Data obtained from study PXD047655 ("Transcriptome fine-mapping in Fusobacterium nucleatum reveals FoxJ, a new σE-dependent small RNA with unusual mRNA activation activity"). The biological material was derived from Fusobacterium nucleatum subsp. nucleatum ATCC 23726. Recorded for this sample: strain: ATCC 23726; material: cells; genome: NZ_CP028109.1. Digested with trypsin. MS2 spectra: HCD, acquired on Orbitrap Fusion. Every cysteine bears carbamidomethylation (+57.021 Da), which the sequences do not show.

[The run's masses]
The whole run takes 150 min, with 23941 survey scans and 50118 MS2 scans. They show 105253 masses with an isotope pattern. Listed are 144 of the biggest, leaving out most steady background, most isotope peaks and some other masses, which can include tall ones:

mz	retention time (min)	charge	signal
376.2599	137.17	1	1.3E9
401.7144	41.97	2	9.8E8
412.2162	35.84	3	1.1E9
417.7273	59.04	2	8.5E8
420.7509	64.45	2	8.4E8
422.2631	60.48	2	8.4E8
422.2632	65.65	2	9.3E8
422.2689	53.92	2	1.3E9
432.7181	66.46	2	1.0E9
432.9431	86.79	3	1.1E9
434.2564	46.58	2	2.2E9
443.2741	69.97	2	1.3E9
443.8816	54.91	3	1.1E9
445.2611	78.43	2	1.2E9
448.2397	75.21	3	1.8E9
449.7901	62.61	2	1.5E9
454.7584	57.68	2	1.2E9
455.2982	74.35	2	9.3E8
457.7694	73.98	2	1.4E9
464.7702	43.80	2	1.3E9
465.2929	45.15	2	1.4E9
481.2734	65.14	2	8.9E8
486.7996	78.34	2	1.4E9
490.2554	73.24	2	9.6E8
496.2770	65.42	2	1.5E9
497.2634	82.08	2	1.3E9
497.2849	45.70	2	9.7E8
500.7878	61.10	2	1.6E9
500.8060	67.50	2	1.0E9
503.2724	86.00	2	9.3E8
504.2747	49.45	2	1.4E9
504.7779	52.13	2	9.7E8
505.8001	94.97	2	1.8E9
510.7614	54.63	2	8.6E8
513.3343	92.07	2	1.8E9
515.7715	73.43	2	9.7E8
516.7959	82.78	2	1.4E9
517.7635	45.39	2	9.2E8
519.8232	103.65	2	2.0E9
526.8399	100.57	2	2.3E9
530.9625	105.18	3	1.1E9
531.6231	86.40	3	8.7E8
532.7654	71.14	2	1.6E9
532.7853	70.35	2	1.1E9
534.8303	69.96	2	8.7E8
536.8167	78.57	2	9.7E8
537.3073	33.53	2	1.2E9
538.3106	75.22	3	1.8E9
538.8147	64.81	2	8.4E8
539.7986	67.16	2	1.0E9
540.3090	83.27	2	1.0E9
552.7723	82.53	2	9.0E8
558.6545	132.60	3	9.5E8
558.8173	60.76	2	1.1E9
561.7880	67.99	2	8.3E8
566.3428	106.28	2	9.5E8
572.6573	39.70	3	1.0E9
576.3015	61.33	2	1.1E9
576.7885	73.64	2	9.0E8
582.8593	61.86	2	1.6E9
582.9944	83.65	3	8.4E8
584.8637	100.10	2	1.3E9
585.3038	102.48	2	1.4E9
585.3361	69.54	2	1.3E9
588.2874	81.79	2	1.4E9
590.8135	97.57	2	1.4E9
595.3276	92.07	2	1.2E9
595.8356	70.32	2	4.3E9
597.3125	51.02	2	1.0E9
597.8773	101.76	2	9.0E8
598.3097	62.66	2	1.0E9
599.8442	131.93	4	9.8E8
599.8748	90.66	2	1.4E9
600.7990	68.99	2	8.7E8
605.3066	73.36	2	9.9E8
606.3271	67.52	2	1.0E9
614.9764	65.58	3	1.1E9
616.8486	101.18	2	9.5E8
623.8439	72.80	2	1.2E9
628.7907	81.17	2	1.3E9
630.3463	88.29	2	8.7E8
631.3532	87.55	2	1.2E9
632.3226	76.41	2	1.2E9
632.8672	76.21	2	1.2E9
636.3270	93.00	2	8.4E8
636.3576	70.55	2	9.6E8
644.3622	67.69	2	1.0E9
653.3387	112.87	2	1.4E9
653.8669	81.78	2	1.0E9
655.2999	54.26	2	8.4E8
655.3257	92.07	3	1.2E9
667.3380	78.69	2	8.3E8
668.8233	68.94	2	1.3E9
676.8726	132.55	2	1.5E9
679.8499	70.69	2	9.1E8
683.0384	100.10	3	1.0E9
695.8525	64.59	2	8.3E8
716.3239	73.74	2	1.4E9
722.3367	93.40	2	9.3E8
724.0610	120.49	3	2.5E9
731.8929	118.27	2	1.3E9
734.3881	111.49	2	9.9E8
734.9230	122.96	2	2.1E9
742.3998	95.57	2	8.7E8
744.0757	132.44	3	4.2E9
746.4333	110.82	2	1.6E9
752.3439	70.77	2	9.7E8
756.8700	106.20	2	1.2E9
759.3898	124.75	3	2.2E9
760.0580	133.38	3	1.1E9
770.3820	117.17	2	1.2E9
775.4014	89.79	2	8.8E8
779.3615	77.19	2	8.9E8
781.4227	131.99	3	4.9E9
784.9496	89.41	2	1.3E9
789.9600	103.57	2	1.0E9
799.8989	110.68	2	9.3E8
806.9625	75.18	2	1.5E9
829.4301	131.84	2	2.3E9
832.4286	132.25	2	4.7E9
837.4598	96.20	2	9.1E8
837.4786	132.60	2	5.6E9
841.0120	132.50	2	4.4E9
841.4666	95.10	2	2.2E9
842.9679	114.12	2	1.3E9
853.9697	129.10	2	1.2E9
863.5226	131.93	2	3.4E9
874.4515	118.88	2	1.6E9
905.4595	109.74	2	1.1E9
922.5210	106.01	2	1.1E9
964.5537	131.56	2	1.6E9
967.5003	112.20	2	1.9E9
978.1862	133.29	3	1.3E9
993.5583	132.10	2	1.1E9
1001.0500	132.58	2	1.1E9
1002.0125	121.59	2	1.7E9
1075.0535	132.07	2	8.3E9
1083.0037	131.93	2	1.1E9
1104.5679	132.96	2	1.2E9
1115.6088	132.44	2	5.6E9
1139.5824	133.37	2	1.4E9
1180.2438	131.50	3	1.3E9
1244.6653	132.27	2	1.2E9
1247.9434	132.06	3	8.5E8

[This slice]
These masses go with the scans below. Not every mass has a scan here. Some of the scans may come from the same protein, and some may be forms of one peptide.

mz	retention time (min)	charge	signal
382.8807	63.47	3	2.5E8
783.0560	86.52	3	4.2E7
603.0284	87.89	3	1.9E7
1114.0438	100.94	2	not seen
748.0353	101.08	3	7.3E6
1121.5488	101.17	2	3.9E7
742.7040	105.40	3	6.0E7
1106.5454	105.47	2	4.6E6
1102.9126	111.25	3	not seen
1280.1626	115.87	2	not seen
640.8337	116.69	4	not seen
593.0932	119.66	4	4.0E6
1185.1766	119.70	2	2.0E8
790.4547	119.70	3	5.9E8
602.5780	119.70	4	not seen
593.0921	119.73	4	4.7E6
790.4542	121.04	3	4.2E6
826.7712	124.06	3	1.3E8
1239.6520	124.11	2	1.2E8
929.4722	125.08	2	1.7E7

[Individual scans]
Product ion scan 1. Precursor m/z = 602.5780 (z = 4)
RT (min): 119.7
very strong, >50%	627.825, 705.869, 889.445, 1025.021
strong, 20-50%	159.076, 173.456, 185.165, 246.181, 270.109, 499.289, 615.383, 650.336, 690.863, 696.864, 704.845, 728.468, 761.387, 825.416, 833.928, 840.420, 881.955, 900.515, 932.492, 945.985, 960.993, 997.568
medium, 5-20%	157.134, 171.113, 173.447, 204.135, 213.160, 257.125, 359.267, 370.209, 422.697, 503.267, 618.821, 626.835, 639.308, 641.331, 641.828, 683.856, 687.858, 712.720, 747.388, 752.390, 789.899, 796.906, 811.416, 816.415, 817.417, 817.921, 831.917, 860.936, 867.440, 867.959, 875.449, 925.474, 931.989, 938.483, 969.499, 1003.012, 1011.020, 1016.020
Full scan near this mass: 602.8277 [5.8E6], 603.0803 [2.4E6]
Suggested sequence: unknown

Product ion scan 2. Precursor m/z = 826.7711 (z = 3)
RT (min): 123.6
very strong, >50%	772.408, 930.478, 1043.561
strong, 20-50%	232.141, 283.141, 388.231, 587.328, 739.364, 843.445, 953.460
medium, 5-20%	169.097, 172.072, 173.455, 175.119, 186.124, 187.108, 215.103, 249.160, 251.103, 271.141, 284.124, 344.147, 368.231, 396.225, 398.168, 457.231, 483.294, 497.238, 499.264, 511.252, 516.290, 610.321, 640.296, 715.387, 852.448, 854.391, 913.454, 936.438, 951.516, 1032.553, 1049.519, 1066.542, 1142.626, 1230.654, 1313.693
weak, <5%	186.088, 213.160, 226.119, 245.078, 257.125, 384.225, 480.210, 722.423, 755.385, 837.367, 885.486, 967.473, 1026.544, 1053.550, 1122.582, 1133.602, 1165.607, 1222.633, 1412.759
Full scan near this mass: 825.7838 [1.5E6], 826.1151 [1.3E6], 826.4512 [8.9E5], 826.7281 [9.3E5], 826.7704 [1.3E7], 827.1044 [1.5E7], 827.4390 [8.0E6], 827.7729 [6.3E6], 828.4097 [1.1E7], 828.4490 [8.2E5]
Suggested sequence: VDPANIDEVIVGNVLSAGQAQGVGR [very high]
Protein: Acetyl-CoA C-acetyltransferase (atoB, D5RE94)
Peak labels:
- PA internal, 169.097
- GN internal, 172.072
- y(1)+, 175.119
- AN internal, 186.088
- a(2)+, 187.108
- VI internal, 213.160
- b(2)+, 215.103
- y(2)+, 232.141
- DE internal, 245.078
- AGQ internal, 257.125
- VGN internal, 271.141
- PAN internal, 283.141
- DPA internal, 284.124
- DEV internal, 344.147
- IVGN internal, 384.225
- y(4)+, 388.231
- PANI internal, 396.225
- DPAN internal, 398.168
- y(10)-NH3++, 457.231
- b(5)-NH3+, 480.210
- b(5)+, 497.238
- y(5)-NH3+, 499.264
- PANID internal, 511.252
- y(5)+, 516.290
- y(6)+, 587.328
- b(6)+, 610.321
- PANIDE internal, 640.296
- y(7)+, 715.387
- y(8)-NH3+, 755.385
- y(8)+, 772.408
- b(8)-NH3+, 837.367
- y(9)+, 843.445
- b(8)+, 854.391
- y(10)-NH3+, 913.454
- y(10)+, 930.478
- b(9)-NH3+, 936.438
- b(9)+, 953.460
- y(11)-NH3+, 1026.544
- y(11)+, 1043.561
- b(10)-NH3+, 1049.519
- b(10)+, 1066.542
- y(12)+, 1142.626
- b(11)+, 1165.607
- b(12)+, 1222.633
- y(14)+, 1313.693
- y(15)+, 1412.759

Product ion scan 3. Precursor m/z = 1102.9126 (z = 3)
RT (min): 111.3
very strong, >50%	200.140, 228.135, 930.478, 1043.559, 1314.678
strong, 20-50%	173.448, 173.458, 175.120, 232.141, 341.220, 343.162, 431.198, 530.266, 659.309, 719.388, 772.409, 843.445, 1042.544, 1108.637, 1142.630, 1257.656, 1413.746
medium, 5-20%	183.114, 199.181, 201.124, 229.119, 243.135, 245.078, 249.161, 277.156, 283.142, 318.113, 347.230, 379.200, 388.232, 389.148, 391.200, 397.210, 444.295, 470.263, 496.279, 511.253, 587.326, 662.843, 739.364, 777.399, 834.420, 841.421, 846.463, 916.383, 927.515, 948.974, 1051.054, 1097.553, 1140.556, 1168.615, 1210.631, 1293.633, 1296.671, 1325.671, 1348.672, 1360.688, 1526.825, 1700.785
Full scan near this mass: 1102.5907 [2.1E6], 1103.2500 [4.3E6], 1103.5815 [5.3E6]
Relative to scan 2, this peptide measures about 828.42 Da heavier. Shared peaks include that scan's y(2)+, y(4)+, y(6)+, y(8)+, y(9)+, y(10)+, y(11)+ and y(12)+.
Suggested sequence: NILEETKVDPANIDEVIVGN[Deamidated]VLSAGQAQGVGR [very high]
Protein: Acetyl-CoA C-acetyltransferase (atoB, D5RE94)
Peak labels:
- y(1)+, 175.120
- LS-H2O internal, 183.114
- a(2)+, 200.140
- LS internal, 201.124
- b(2)+, 228.135
- ID internal, 229.119
- y(2)+, 232.141
- LE internal, 243.135
- DE internal, 245.078
- PAN internal, 283.142
- b(3)+, 341.220
- NID internal, 343.162
- y(4)+, 388.232
- b(4)+, 470.263
- PANID internal, 511.253
- y(6)+, 587.326
- b(12)++, 662.843
- b(13)++, 719.388
- y(8)+, 772.409
- b(15)++, 841.421
- y(9)+, 843.445
- b(8)+, 927.515
- y(10)+, 930.478
- b(9)+, 1042.544
- y(11)+, 1043.559
- y(12)+, 1142.630
- b(11)+, 1210.631
- y(13)+, 1257.656
- b(25)++, 1296.671
- y(14)+, 1314.678
- y(15)+, 1413.746
- y(16)+, 1526.825

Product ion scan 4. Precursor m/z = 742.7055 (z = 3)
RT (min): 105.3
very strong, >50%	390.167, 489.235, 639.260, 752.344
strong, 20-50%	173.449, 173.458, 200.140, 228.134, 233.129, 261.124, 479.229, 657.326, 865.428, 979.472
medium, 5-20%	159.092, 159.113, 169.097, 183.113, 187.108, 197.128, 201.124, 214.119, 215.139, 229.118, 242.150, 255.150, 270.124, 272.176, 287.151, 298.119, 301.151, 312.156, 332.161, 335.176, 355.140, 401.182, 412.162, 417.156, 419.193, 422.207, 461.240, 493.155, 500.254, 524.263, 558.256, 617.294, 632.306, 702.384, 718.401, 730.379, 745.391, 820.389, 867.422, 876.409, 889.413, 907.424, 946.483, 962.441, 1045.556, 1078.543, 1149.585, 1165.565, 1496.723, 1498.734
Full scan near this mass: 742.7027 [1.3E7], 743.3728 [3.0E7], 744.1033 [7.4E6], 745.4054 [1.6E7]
Suggested sequence: AGIPYEVPAYSVNIICGSGMK [very high]
Protein: Acetyl-CoA C-acetyltransferase (atoB, D5RE94)
Peak labels:
- b(3)+, 242.150
- y(2)-NH3+, 261.124
- SVN internal, 301.151
- PAY internal, 332.161
- y(3)+, 335.176
- PYE internal, 390.167
- PAYS internal, 419.193
- y(4)+, 422.207
- y(5)+, 479.229
- PYEV internal, 489.235
- PAYSVN internal, 632.306
- y(6)+, 639.260
- PYEVPA internal, 657.326
- a(7)+, 702.384
- b(7)+, 730.379
- y(7)+, 752.344
- y(8)+, 865.428
- y(9)-NH3+, 962.441
- y(9)+, 979.472
- y(10)+, 1078.543
- y(11)+, 1165.565
- y(14)+, 1496.723

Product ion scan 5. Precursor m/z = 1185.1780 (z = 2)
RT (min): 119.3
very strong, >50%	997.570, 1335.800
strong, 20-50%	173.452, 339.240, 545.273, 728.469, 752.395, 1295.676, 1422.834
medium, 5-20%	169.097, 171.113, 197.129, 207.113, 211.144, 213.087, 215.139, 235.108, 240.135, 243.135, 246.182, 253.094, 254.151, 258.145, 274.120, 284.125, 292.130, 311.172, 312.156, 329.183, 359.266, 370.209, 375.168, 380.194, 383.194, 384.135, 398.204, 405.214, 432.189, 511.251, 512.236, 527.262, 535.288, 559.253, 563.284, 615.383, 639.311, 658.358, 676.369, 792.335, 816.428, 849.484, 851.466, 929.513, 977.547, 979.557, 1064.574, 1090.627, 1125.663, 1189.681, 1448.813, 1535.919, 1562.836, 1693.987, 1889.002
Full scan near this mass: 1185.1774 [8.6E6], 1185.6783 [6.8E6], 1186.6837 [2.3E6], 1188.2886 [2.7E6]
Suggested sequence: SAIGSFLGTLSPLKPGDLGAQIVK [very high]
Protein: Acetyl-CoA C-acetyltransferase (atoB, D5RE94)
Peak labels:
- IG internal, 171.113
- TL-H2O internal, 197.129
- SF-CO internal, 207.113
- PL internal, 211.144
- TL internal, 215.139
- SF internal, 235.108
- IGS-H2O internal, 240.135
- y(2)+, 246.182
- b(3)-H2O+, 254.151
- IGS internal, 258.145
- GSF-H2O internal, 274.120
- GSF internal, 292.130
- b(4)-H2O+, 311.172
- b(4)+, 329.183
- PLK internal, 339.240
- y(3)+, 359.266
- LGAQ internal, 370.209
- PGDL internal, 383.194
- b(5)-H2O+, 398.204
- IGSF internal, 405.214
- PGDLGA internal, 511.251
- a(6)+, 535.288
- b(6)-H2O+, 545.273
- b(6)+, 563.284
- y(6)+, 615.383
- b(7)-H2O+, 658.358
- b(7)+, 676.369
- y(7)+, 728.469
- b(9)-H2O+, 816.428
- b(10)-H2O+, 929.513
- y(10)-H2O+, 979.557
- y(10)+, 997.570
- y(11)+, 1125.663
- y(13)+, 1335.800
- y(14)+, 1422.834
- y(15)+, 1535.919
- y(17)+, 1693.987

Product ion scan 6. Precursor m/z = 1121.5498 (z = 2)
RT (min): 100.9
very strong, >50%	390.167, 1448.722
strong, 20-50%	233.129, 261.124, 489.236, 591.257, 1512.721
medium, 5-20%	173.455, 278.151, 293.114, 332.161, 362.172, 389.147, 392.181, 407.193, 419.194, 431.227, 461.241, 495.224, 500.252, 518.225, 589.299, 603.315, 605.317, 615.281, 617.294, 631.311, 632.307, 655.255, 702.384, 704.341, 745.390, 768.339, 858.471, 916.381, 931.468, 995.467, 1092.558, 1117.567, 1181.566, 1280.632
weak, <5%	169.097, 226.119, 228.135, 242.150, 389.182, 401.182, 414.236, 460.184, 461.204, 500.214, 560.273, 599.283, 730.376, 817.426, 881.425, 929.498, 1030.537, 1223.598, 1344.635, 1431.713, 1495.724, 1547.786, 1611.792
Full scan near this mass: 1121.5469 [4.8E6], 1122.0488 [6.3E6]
Against scan 4, this peptide measures about 15.99 Da heavier. Shared peaks include scan 4's b(3)+ and b(7)+. Moved by the same mass: that scan's y(5)+ to 495.224, y(6)+ to 655.255, y(7)+ to 768.339, y(8)+ to 881.425, y(9)+ to 995.467.
Suggested sequence: AGIPYEVPAYSVNIICGSGM[Oxidation]K [very high]
Protein: Acetyl-CoA C-acetyltransferase (atoB, D5RE94)
Peak labels:
- b(3)+, 242.150
- y(5)-CH4SO+, 431.227
- y(5)+, 495.224
- y(6)-CH4SO+, 591.257
- a(6)+, 603.315
- b(6)+, 631.311
- y(6)+, 655.255
- a(7)+, 702.384
- y(7)-CH4SO+, 704.341
- b(7)+, 730.376
- y(7)+, 768.339
- y(8)-CH4SO+, 817.426
- y(8)+, 881.425
- y(9)-CH4SO+, 931.468
- y(9)+, 995.467
- y(10)-CH4SO+, 1030.537
- y(11)-CH4SO+, 1117.567
- y(11)+, 1181.566
- y(12)-CH4SO+, 1280.632
- y(12)+, 1344.635
- y(14)-CH4SO+, 1448.722
- y(14)+, 1512.721
- y(15)-CH4SO+, 1547.786
- y(15)+, 1611.792

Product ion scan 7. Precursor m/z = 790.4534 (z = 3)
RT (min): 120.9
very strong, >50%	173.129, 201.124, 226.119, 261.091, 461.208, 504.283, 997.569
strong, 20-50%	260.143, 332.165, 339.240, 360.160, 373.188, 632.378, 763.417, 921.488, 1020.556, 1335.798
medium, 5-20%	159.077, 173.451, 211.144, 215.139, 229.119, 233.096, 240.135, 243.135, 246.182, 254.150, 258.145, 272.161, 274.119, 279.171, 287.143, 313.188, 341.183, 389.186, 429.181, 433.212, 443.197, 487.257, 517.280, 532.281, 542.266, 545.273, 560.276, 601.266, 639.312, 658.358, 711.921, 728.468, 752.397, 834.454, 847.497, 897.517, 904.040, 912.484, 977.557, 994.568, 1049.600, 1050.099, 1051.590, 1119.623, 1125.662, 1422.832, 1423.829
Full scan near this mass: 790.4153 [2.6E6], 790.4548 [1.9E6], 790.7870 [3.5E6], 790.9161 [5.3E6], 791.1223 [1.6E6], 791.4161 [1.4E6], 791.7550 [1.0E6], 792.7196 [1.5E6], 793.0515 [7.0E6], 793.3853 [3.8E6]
The same neutral mass as scan 5, in a different charge state, but 2 min later. Recurring here: scan 5's y(2)+, y(7)+, y(10)+, y(11)+, y(13)+ and y(14)+.
Suggested sequence: SAIGSFLGTLSPLKPGDLGAQIVK [high]
Protein: Acetyl-CoA C-acetyltransferase (atoB, D5RE94)
Peak labels:
- b(2)+, 159.077
- y(2)+, 246.182
- b(3)-H2O+, 254.150
- b(3)+, 272.161
- b(6)-H2O+, 545.273
- b(7)-H2O+, 658.358
- y(14)++, 711.921
- y(7)+, 728.468
- y(17)++, 847.497
- y(18)++, 904.040
- y(10)+, 997.569
- y(21)++, 1049.600
- y(21)++ M+1, 1050.099
- y(11)+, 1125.662
- y(13)+, 1335.798
- y(14)+, 1422.832
- y(14)+ M+1, 1423.829

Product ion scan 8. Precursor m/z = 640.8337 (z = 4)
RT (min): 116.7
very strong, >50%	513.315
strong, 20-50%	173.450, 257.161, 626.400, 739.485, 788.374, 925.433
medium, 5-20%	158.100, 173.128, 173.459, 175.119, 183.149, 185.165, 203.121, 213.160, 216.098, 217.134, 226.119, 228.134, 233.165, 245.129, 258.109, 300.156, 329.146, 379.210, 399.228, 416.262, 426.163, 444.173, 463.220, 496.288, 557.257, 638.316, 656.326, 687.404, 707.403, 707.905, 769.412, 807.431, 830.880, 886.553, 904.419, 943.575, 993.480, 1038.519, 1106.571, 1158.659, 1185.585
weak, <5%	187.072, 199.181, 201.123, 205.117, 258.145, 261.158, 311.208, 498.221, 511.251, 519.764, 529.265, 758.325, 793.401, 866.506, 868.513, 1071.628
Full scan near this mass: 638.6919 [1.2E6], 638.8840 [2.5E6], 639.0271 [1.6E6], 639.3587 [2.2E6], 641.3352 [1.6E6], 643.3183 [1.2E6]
Suggested sequence: AGEADLVIAGGTESMSGAGFILPGAIR [very high]
Protein: Acetyl-CoA C-acetyltransferase (atoB, D5RE94)
Peak labels:
- y(1)+, 175.119
- LV-CO internal, 185.165
- GE internal, 187.072
- LV internal, 213.160
- GGT internal, 216.098
- PGA internal, 226.119
- FI-CO internal, 233.165
- y(5)++, 257.161
- b(3)+, 258.109
- FI internal, 261.158
- ADL internal, 300.156
- b(4)+, 329.146
- y(4)+, 416.262
- b(5)-H2O+, 426.163
- b(5)+, 444.173
- y(5)-NH3+, 496.288
- y(5)+, 513.315
- a(6)+, 529.265
- b(6)+, 557.257
- y(6)+, 626.400
- b(7)-H2O+, 638.316
- b(7)+, 656.326
- y(7)+, 739.485
- b(8)+, 769.412
- y(8)+, 886.553
- y(9)+, 943.575
- y(11)+, 1071.628
- y(12)+, 1158.659

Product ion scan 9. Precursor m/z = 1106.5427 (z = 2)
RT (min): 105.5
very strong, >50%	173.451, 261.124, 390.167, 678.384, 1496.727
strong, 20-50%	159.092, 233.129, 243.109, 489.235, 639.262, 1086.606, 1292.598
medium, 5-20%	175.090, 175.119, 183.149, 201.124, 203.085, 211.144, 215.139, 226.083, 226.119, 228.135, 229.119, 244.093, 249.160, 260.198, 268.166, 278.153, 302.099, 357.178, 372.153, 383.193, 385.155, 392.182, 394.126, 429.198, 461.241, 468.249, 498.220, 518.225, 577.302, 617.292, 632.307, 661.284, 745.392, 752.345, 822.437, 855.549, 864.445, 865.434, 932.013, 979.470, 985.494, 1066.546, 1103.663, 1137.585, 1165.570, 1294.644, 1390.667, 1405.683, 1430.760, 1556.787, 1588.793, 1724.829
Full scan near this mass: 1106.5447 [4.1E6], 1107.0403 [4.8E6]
Suggested sequence: AGVPYEVPAYSVNIICGSGMK [very high]
Protein: a variant or close relative of Acetyl-CoA C-acetyltransferase (atoB, D5RE94)
Peak labels:
- b(3)+, 228.135
- y(2)-NH3+, 261.124
- VPA internal, 268.166
- y(2)+, 278.153
- PYE internal, 390.167
- YEV internal, 392.182
- VPYE internal, 489.235
- b(6)+, 617.292
- PAYSVN internal, 632.307
- y(6)+, 639.262
- y(7)+, 752.345
- y(8)+, 865.434
- y(9)+, 979.470
- y(11)+, 1165.570
- y(14)+, 1496.727
- b(15)-NH3+, 1556.787
- y(16)+, 1724.829
Another precursor seems to contribute: NQEDGIYVDITTGEPLFSSK (2+, m/z 1107.04): b(2)+ 243.109, b(3)+ 372.153, y(4)+ 468.249, y(6)+ 678.384, y(8)+ 864.445, y(10)+ 1066.546

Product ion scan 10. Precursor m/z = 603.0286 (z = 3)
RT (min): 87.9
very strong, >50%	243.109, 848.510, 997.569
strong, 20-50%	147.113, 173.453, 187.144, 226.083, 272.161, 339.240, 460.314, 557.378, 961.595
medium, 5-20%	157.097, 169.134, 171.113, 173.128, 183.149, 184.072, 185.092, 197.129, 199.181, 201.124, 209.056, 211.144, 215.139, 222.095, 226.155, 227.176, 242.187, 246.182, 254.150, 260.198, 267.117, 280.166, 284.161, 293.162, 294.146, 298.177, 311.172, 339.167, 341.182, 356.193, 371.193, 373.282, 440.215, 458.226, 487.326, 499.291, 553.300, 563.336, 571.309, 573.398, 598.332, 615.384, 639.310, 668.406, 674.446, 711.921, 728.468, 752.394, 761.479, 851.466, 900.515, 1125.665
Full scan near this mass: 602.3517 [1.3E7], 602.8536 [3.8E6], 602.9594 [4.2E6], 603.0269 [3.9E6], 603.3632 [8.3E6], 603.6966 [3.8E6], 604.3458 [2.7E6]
Relative to scan 7, this peptide measures about 562.27 Da lighter. The peaks in common include that scan's y(2)+, y(7)+, y(10)+, y(11)+ and y(14)++.
Suggested sequence: LGTLSPLKPGDLGAQIVK [very high]
Protein: Acetyl-CoA C-acetyltransferase (atoB, D5RE94)
Peak labels:
- y(1)+, 147.113
- b(2)+, 171.113
- y(2)+, 246.182
- b(3)-H2O+, 254.150
- b(3)+, 272.161
- LSP-H2O internal, 280.166
- LSP internal, 298.177
- PLK internal, 339.240
- PGDLG internal, 440.215
- y(4)+, 487.326
- y(10)++, 499.291
- y(11)++, 563.336
- y(6)+, 615.384
- y(13)++, 668.406
- y(14)++, 711.921
- y(7)+, 728.468
- y(9)+, 900.515
- y(10)+, 997.569
- y(11)+, 1125.665

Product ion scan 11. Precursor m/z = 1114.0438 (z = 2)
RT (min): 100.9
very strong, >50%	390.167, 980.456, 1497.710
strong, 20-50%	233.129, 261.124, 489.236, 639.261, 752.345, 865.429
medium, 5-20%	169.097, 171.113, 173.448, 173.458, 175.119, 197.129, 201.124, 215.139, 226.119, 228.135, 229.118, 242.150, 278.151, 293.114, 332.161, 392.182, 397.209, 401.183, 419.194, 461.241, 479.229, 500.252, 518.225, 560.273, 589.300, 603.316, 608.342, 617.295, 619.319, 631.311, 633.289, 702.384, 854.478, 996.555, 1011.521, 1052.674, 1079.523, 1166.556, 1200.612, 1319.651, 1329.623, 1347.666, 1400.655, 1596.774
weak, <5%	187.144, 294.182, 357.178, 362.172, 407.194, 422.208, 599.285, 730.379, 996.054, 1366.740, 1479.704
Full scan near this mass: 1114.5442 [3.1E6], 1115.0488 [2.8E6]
Against scan 4, the neutral mass is about 0.98 Da heavier. Shared peaks include scan 4's b(3)+, b(7)+, y(4)+, y(5)+, y(6)+, y(7)+ and y(8)+. Moved by the same mass: scan 4's y(9)+ to 980.456, y(10)+ to 1079.523, y(11)+ to 1166.556, y(14)+ to 1497.710.
Suggested sequence: AGIPYEVPAYSVN[Deamidated]IICGSGMK [very high]
Protein: Acetyl-CoA C-acetyltransferase (atoB, D5RE94)
Peak labels:
- PA internal, 169.097
- GI internal, 171.113
- VP internal, 197.129
- EV-CO internal, 201.124
- EV internal, 229.118
- b(3)+, 242.150
- y(2)-NH3+, 261.124
- y(2)+, 278.151
- YE internal, 293.114
- PAY internal, 332.161
- PYE internal, 390.167
- YEV internal, 392.182
- EVPA internal, 397.209
- PAYS internal, 419.194
- y(4)+, 422.208
- y(5)+, 479.229
- PYEV internal, 489.236
- a(6)+, 603.316
- b(6)+, 631.311
- PAYSVN[Deamidated] internal, 633.289
- y(6)+, 639.261
- a(7)+, 702.384
- b(7)+, 730.379
- y(7)+, 752.345
- y(8)+, 865.429
- y(9)+, 980.456
- y(10)+, 1079.523
- y(11)+, 1166.556
- y(12)+, 1329.623
- y(13)+, 1400.655
- y(14)-H2O+, 1479.704
- y(14)+, 1497.710
- y(15)+, 1596.774

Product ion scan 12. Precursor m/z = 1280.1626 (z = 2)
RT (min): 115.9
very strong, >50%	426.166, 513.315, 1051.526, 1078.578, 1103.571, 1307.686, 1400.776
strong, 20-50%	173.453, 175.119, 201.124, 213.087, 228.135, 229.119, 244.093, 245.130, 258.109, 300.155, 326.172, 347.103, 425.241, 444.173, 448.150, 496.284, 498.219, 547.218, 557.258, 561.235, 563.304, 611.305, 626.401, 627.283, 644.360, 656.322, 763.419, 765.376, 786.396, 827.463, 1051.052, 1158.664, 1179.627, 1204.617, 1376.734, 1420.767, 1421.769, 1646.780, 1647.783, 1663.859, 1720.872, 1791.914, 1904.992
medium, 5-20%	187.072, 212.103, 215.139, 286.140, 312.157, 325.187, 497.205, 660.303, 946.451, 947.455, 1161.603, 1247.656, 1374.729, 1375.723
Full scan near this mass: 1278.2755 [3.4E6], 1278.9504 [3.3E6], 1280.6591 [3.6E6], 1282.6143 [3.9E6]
Suggested sequence: AGEANLVIAGGTESMSGAGFILPGAIR [high]
Protein: a variant or close relative of Acetyl-CoA C-acetyltransferase (atoB, D5RE94)
Peak labels:
- y(1)+, 175.119
- b(3)+, 258.109
- b(5)-NH3+, 426.166
- y(5)-NH3+, 496.284
- y(5)+, 513.315
- y(6)+, 626.401
- y(12)+, 1158.664
- y(14)+, 1376.734
- y(17)+, 1663.859
- y(18)+, 1720.872
- y(19)+, 1791.914
- y(20)+, 1904.992

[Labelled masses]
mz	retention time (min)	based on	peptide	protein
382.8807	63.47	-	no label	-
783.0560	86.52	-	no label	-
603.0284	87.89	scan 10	LGTLSPLKPGDLGAQIVK	atoB
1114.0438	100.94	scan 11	AGIPYEVPAYSVN[Deamidated]IICGSGMK	atoB
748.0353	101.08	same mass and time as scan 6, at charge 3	AGIPYEVPAYSVNIICGSGM[Oxidation]K	atoB
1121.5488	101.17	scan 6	AGIPYEVPAYSVNIICGSGM[Oxidation]K	atoB
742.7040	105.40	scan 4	AGIPYEVPAYSVNIICGSGMK	atoB
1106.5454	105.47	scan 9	AGVPYEVPAYSVNIICGSGMK	a variant or close relative of atoB
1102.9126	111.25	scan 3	NILEETKVDPANIDEVIVGN[Deamidated]VLSAGQAQGVGR	atoB
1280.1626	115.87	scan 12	AGEANLVIAGGTESMSGAGFILPGAIR	a variant or close relative of atoB
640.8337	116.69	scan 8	AGEADLVIAGGTESMSGAGFILPGAIR	atoB
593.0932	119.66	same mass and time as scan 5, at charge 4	SAIGSFLGTLSPLKPGDLGAQIVK	atoB
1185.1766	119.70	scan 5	SAIGSFLGTLSPLKPGDLGAQIVK	atoB
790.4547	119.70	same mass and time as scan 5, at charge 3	SAIGSFLGTLSPLKPGDLGAQIVK	atoB
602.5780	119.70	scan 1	no label	-
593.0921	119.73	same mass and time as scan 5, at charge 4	SAIGSFLGTLSPLKPGDLGAQIVK	atoB
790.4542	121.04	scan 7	SAIGSFLGTLSPLKPGDLGAQIVK	atoB
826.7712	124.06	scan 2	VDPANIDEVIVGNVLSAGQAQGVGR	atoB
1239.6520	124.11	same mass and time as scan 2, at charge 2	VDPANIDEVIVGNVLSAGQAQGVGR	atoB
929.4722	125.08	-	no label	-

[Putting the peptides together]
- Scans 2, 3, 4, 5, 6, 7, 8, 9, 10, 11 and 12: 8 peptides of Acetyl-CoA C-acetyltransferase (atoB, D5RE94) or of its close relatives.